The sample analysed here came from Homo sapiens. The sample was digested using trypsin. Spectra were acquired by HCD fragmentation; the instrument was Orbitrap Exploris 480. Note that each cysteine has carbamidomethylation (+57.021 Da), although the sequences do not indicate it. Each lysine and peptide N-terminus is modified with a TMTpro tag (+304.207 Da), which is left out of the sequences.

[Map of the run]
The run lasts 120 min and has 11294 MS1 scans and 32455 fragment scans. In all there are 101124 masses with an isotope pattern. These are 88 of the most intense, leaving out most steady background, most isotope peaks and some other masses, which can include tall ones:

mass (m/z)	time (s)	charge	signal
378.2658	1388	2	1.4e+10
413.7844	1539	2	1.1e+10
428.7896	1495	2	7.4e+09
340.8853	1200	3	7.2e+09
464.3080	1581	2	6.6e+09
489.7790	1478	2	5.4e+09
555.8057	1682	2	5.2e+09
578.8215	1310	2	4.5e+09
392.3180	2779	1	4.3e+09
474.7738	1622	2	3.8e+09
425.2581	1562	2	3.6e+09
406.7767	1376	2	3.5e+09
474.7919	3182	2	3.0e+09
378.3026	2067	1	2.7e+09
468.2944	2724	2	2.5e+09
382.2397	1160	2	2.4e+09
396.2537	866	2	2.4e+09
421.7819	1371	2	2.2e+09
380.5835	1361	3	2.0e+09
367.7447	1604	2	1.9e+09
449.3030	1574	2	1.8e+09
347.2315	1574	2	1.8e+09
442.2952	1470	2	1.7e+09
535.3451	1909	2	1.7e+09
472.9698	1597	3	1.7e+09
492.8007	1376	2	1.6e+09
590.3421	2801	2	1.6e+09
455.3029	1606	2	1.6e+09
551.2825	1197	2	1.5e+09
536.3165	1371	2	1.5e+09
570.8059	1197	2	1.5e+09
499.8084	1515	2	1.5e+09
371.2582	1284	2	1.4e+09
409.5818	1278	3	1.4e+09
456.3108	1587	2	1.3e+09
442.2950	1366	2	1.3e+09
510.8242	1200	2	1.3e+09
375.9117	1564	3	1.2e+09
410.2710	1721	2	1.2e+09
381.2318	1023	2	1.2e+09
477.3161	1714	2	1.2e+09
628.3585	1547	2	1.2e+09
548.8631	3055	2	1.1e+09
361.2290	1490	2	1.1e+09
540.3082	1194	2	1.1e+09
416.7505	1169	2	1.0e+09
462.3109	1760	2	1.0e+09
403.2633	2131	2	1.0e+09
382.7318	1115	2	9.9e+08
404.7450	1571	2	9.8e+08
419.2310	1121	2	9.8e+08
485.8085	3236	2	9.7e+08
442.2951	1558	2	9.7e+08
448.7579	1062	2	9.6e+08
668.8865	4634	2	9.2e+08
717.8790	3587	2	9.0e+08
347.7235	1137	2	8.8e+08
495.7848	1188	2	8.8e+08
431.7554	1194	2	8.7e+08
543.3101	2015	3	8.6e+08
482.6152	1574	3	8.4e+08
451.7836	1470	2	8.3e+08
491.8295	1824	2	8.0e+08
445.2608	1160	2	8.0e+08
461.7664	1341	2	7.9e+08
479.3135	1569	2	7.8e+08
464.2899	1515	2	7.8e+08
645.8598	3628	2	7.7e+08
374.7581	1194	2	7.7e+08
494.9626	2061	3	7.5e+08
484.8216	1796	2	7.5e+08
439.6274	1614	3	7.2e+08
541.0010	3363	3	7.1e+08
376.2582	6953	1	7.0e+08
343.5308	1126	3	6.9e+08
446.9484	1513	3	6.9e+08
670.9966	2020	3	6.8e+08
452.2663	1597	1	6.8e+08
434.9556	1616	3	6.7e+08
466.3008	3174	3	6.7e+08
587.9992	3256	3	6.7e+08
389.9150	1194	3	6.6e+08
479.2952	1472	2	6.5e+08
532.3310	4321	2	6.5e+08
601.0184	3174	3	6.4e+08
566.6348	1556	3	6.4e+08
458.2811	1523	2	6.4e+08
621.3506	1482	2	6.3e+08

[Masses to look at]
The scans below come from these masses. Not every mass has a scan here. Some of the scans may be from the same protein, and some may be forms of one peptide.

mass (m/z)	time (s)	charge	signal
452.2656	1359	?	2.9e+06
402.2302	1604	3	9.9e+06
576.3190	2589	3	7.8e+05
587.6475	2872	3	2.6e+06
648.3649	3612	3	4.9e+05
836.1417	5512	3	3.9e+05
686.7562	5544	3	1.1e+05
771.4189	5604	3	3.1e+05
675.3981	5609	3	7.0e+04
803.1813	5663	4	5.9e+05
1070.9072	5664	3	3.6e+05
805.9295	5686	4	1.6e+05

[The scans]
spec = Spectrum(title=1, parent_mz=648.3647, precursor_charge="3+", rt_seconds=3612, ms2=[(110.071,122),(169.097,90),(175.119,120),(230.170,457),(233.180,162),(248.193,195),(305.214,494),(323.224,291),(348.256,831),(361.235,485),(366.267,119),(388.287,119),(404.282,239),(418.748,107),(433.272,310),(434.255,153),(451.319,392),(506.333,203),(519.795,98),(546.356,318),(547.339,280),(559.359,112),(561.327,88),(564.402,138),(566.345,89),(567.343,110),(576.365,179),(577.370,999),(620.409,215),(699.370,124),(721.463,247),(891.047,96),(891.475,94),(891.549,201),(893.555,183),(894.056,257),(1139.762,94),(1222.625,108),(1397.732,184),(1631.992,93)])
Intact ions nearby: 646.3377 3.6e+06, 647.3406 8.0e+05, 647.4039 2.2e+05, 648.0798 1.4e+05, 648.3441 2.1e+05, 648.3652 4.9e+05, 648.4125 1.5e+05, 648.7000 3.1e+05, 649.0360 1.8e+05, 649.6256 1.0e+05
Peak labels: y1 +K = 451.319; y3 +NR = 721.463; y3^2 = 361.235; y4^2 +N[Deamidated] = 418.748; y6^2 +TT = 519.795; y9 +PFD = 1397.732; y9^2 = 699.370; b1 +Q = 433.272; b2 +I = 546.356; b8 = 1222.625; tag ion = 305.214
Ranked matches:
1. QIPFDTTN[Deamidated]NRK: high, 99%
From: Integrin alpha-8 (ITGA8, P53708)

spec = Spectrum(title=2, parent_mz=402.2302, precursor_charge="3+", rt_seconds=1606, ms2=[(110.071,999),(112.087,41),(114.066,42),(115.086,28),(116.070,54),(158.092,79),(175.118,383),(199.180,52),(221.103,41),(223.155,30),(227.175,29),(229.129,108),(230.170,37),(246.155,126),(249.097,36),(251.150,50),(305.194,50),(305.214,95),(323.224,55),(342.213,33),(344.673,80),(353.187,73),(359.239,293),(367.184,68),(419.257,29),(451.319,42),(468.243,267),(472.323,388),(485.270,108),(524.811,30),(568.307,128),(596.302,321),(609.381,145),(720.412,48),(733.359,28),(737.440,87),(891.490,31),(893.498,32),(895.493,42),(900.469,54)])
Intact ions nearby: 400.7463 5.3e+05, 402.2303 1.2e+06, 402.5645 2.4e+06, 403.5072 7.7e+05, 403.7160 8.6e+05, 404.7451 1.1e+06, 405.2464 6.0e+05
Peak labels: y1 +R = 175.118; y2 +A = 246.155; y3 +I = 359.239; y4 +L = 472.323; y5 +H = 609.381; y5^2 = 305.194; y6 +Q = 737.440; b1 +M[Dioxidation] = 468.243; b2 +Q = 596.302; b3 +H = 733.359; b3^2 = 367.184; y1-NH3 = 158.092; y2-NH3 = 229.129; y3-NH3 = 342.213; y6-NH3 = 720.412; a2 = 568.307; LI-CO internal = 199.180; HL-CO internal = 223.155; LI internal = 227.175; HL internal = 251.150; imm H = 110.071; imm R-NH3 = 112.087; tag ion = 305.214
Ranked matches:
1. M[Dioxidation]QHLIAR: fairly high, 90%
From: Pyruvate kinase PKM (PKM, P14618)

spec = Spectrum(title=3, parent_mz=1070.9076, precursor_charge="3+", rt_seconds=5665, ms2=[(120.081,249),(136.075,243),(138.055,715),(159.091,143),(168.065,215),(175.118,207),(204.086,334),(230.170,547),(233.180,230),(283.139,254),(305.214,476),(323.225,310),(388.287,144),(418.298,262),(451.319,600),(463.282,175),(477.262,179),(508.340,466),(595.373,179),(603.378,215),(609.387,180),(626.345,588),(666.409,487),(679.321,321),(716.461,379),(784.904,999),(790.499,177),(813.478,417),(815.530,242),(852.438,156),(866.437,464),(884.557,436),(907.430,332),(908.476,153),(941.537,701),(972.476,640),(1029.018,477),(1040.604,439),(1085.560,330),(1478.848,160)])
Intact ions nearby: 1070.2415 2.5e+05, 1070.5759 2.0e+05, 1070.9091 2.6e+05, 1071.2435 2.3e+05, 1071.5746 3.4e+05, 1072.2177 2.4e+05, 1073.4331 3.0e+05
Peak labels: y1 +K = 451.319; y2 +G = 508.340; y3 +T = 609.387; y4 +G = 666.409; y5 +F = 813.478; y7 +GA = 941.537; y8 +V = 1040.604; y12 = 1478.848; b2 +GD = 477.262; b4 +SD = 679.321; b6 +ID = 907.430; b9^2 +KND = 784.904; b10^2 +Y = 866.437; b12^2 +PD = 972.476; b13^2 +L = 1029.018; b14^2 +I = 1085.560; imm F = 120.081; imm Y = 136.075; tag ion = 305.214
Ranked matches:
1. GDSDIDKNDYPDLIVGAFGTGK selected as M+1: high, 99%
From: Integrin alpha-8 (ITGA8, P53708)

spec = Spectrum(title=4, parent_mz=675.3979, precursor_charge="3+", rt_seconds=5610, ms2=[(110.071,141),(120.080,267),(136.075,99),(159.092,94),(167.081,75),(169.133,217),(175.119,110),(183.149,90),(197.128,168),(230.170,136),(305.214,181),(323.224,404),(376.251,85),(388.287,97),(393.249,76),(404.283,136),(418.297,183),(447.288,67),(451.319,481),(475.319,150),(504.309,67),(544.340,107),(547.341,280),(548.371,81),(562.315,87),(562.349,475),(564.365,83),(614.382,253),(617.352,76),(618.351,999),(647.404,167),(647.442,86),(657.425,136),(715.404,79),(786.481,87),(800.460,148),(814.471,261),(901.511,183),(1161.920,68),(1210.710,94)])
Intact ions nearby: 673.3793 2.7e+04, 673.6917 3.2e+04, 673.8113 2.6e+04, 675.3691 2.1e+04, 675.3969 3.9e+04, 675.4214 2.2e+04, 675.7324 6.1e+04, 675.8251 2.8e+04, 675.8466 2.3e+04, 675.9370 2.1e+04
Peak labels: y1 +K = 451.319; y2 +Y = 614.382; y3 +W = 800.460; y4 +T = 901.511; y7 +PVI = 1210.710; b1 +A = 376.251; b2 +A = 447.288; b3 +G = 504.309; b4 +N = 618.351; b5 +P = 715.404; b6 +V = 814.471; a6 = 786.481; PV-CO internal = 169.133; PV internal = 197.128; PVPV internal = 393.249; imm Y = 136.075; imm W = 159.092; tag ion = 305.214
Ranked matches:
1. AAGNPVPVITWYK: high, 99%
From: Hemicentin-1 (HMCN1, Q96RW7)

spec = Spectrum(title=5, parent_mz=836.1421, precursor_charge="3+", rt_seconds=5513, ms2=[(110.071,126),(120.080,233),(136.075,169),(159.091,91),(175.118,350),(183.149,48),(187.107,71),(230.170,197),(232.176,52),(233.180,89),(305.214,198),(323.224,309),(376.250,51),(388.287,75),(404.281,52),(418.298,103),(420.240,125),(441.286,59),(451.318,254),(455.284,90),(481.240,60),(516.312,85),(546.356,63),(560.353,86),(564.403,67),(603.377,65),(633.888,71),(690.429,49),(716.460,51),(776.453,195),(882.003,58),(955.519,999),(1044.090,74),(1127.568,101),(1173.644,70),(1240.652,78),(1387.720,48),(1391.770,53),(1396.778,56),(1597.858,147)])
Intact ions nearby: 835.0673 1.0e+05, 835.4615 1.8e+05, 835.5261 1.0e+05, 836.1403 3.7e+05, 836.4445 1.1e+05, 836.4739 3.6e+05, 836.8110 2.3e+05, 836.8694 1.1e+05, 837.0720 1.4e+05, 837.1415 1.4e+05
Peak labels: y1 +R = 175.118; y4 +LLD = 516.312; y8 = 955.519; y10 +GD = 1127.568; y11 +L = 1240.652; y12 +F = 1387.720; y14 +PL = 1597.858; y16^2 +GK = 1044.090; b1 +D = 420.240; b3^2 +GK = 455.284; b5^2 +PL = 560.353; b6^2 +F = 633.888; b7^2 +L = 690.429; b9^2 +GD = 776.453; b11^2 +PN = 882.003; imm F = 120.080; tag ion = 305.214
Ranked matches:
1. DGKPLFLGDPNVELLDR: high, 99%
From: Hemicentin-1 (HMCN1, Q96RW7)

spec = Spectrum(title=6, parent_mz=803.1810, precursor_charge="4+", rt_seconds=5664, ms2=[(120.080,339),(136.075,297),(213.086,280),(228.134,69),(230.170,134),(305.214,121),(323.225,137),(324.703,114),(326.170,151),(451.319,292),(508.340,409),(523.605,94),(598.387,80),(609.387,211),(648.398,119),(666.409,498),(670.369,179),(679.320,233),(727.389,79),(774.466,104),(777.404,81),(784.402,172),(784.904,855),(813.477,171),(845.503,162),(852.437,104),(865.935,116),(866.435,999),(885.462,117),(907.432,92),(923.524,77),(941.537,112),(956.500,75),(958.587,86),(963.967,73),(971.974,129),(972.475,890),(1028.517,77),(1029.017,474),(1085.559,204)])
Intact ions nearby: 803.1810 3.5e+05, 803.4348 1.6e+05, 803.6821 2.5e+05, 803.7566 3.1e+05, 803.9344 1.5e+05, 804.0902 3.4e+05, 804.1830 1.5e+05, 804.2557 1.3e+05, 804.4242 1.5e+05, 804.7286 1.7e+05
Peak labels: y1 +K = 451.319; y2 +G = 508.340; y3 +T = 609.387; y4 +G = 666.409; y5 +F = 813.477; y7 +GA = 941.537; b4 = 679.320; b6 +ID = 907.432; b7^2 +K = 670.369; b8^2 +N = 727.389; b9^2 +D = 784.904; b10^2 +Y = 866.435; b12^2 +PD = 972.475; b13^2 +L = 1029.017; b14^2 +I = 1085.559; y4-H2O = 648.398; y4-H2O^2 = 324.703; y7-H2O = 923.524; b12-NH3^2 = 963.967; PD internal = 213.086; VGA internal = 228.134; PDL internal = 326.170; DKND internal = 777.404; imm F = 120.080; imm Y = 136.075; tag ion = 305.214
Ranked matches:
1. GDSDIDKNDYPDLIVGAFGTGK: high, 99%
From: Integrin alpha-8 (ITGA8, P53708)
Likely co-fragmented peptide: LNLEAINYM[Oxidation]AADGDFK/3 at m/z 803.76, with y2 = 598.387; b4 = 774.466; b5 = 845.503; y5 = 885.462; y6 = 956.500; b6 = 958.587

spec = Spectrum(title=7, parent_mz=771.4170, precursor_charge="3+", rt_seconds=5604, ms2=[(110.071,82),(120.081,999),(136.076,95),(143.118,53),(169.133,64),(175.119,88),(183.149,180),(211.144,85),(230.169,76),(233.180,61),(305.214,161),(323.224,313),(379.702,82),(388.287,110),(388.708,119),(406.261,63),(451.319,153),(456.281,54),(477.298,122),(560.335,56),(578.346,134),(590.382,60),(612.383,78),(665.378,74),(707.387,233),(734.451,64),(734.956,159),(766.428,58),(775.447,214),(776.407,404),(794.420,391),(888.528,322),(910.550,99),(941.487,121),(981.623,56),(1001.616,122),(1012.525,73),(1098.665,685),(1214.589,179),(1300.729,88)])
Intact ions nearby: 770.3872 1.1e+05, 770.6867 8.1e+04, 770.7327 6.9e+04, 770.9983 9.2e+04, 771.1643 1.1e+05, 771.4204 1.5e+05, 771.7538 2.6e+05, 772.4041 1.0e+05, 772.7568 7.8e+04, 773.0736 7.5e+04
Peak labels: y5 = 456.281; y6 +R = 612.383; y7 +Y = 775.447; y8 +L = 888.528; y9 +I = 1001.616; y10 +P = 1098.665; y12 +SD = 1300.729; b1 +T = 406.261; b2 +A = 477.298; b3 +T = 578.346; b4 +E = 707.387; b5 +S = 794.420; b6 +F = 941.487; b7 +A = 1012.525; b9 +SD = 1214.589; b3-H2O = 560.335; b5-H2O = 776.407; a5 = 766.428; PI-CO internal = 183.149; PI internal = 211.144; imm F = 120.081; imm Y = 136.076; tag ion = 305.214
Ranked matches:
1. TATESFASDPILYRPVAVA: high, 99%
From: Pyruvate kinase PKM (PKM, P14618)

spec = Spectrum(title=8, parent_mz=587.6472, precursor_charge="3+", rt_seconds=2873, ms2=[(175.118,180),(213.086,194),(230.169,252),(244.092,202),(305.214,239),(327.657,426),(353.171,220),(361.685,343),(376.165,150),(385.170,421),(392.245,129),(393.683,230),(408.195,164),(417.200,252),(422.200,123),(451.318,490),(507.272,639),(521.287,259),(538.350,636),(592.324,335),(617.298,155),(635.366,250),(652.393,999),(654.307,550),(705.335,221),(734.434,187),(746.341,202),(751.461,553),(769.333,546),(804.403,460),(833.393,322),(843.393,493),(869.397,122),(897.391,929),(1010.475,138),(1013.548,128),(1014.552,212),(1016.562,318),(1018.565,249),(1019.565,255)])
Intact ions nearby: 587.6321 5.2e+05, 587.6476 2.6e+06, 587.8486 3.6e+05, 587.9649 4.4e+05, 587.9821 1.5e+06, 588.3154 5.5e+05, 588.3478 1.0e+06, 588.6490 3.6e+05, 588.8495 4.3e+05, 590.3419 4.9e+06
Peak labels: y1 +K = 451.318; y2 +S = 538.350; y3 +N = 652.393; y4 +V = 751.461; b1 +S = 392.245; b2 +D = 507.272; b3 +M[Oxidation] = 654.307; b4 +D = 769.333; b5 +Q = 897.391; b6 +I = 1010.475; y3-NH3 = 635.366; y4-NH3 = 734.434; b4-CH4SO = 705.335; b5-CH4SO = 833.393; a5 = 869.397; DQ internal = 244.092; tag ion = 305.214
Ranked matches:
1. SDM[Oxidation]DQIVNSK: high, 99%
From: Protein Niban 1 (NIBAN1, Q9BZQ8)

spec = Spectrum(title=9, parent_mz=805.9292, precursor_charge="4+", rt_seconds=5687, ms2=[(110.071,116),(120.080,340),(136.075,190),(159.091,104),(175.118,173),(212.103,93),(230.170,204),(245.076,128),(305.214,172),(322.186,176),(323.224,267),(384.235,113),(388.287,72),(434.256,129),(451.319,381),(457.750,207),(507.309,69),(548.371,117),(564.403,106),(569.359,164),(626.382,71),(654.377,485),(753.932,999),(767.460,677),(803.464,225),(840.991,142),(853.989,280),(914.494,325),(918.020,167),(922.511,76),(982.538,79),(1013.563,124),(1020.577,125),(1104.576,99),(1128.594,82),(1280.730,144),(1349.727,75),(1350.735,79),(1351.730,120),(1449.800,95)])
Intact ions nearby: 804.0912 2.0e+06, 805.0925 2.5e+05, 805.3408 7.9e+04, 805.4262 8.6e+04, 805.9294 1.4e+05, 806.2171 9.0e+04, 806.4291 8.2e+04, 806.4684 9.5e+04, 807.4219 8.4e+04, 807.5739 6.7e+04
Peak labels: y1 +K = 451.319; y2 +L = 564.403; y5 +DEN = 922.511; y10^2 = 753.932; y11^2 +V = 803.464; y12^2 +T = 853.989; y13^2 +Q = 918.020; y14^2 +E = 982.538; y16^2 +DE = 1104.576; b2 +TT = 507.309; b3 +F = 654.377; b4 +L = 767.460; b5 +M[Oxidation] = 914.494; b6 +V = 1013.563; b7 +D = 1128.594; a3 = 626.382; DE internal = 245.076; imm F = 120.080; tag ion = 305.214
Ranked matches:
1. TTFLM[Oxidation]VDEEQTVPFALRDENLK: high, 99%
From: Hemicentin-1 (HMCN1, Q96RW7)

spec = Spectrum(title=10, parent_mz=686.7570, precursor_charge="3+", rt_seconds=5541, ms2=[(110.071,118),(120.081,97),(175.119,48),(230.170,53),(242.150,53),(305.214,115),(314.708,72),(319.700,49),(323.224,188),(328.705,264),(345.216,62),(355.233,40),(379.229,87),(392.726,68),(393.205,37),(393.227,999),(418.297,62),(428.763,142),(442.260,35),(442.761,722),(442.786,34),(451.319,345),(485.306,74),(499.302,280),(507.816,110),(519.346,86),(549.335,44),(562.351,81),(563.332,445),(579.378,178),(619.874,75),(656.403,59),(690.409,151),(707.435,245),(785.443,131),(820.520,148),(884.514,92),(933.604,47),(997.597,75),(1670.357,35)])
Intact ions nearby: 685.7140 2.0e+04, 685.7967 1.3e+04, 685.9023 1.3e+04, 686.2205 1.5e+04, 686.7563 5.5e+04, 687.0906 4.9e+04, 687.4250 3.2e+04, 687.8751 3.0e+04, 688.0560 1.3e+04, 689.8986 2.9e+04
Peak labels: y1 +K = 451.319; y2 +Q = 579.378; y3 +Q = 707.435; y4 +I = 820.520; y5 +L = 933.604; b1 +L = 418.297; b2 +T = 519.346; b3 +H = 656.403; b3^2 = 328.705; b4 +E = 785.443; b4^2 = 393.227; b5 +V = 884.514; b5^2 = 442.761; b6 +L = 997.597; b6^2 = 499.302; b7^2 +Q = 563.332; b8^2 +L = 619.874; y2-NH3 = 562.351; y3-NH3 = 690.409; b3-H2O^2 = 319.700; LQ internal = 242.150; LQL internal = 355.233; imm H = 110.071; tag ion = 305.214
Ranked matches:
1. LTHEVLQLIQQK: high, 99%
From: Hemicentin-1 (HMCN1, Q96RW7)

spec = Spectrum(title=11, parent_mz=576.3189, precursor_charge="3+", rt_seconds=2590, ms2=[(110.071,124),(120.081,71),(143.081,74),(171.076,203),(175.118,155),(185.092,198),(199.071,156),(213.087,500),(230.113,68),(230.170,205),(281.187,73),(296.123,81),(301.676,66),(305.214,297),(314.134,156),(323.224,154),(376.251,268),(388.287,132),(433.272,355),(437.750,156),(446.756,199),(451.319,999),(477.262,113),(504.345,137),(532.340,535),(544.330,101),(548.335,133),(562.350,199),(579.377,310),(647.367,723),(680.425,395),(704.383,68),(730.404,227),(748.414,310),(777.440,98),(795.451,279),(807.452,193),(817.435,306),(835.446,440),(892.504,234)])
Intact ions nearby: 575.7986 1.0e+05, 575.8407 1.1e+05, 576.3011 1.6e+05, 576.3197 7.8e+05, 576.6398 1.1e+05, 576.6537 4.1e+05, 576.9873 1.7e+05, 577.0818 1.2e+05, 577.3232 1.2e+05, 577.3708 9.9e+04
Peak labels: y1 +K = 451.319; y2 +Q = 579.377; y3 +T = 680.425; y4 +D = 795.451; y5 +P = 892.504; y5^2 = 446.756; b1 +A = 376.251; b2 +G = 433.272; b3 +V = 532.340; b4 +D = 647.367; b5 +T = 748.414; b6 +S = 835.446; y2-NH3 = 562.350; y4-H2O = 777.440; y5-H2O^2 = 437.750; b5-H2O = 730.404; b6-H2O = 817.435; a3 = 504.345; a6 = 807.452; SP internal = 185.092; PD internal = 213.087; TQ internal = 230.113; PDT-H2O internal = 296.123; PDT internal = 314.134; tag ion = 305.214
Ranked matches:
1. AGVDTSPDTQK: high, 99%
From: Thioredoxin reductase 2, mitochondrial (TXNRD2, Q9NNW7)

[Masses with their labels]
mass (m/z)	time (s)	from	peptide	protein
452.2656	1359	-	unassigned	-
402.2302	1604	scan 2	M[Dioxidation]QHLIAR	PKM
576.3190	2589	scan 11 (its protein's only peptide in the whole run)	AGVDTSPDTQK	TXNRD2 (rests on one peptide)
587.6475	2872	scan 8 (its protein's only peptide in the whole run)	SDM[Oxidation]DQIVNSK	NIBAN1 (rests on one peptide)
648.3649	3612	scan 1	QIPFDTTN[Deamidated]NRK	ITGA8
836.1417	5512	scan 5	DGKPLFLGDPNVELLDR	HMCN1
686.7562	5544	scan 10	LTHEVLQLIQQK	HMCN1
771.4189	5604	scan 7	TATESFASDPILYRPVAVA	PKM
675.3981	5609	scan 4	AAGNPVPVITWYK	HMCN1
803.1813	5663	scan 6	GDSDIDKNDYPDLIVGAFGTGK	ITGA8
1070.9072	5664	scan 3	GDSDIDKNDYPDLIVGAFGTGK selected as M+1	ITGA8
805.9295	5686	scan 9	TTFLM[Oxidation]VDEEQTVPFALRDENLK	HMCN1

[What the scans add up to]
- Scans 1, 3 and 6: 2 peptides of Integrin alpha-8 (ITGA8, P53708). These scans cover residues 108-118 and 456-477 of its 1063 residues.
- Scans 2 and 7: 2 peptides of Pyruvate kinase PKM (PKM, P14618). These scans cover residues 93-111 and 377-383 of its 531 residues.
- Scans 4, 5, 9 and 10: 4 peptides of Hemicentin-1 (HMCN1, Q96RW7). These scans cover residues 152-163, 1490-1506, 1944-1956 and 5567-5588 of its 5635 residues.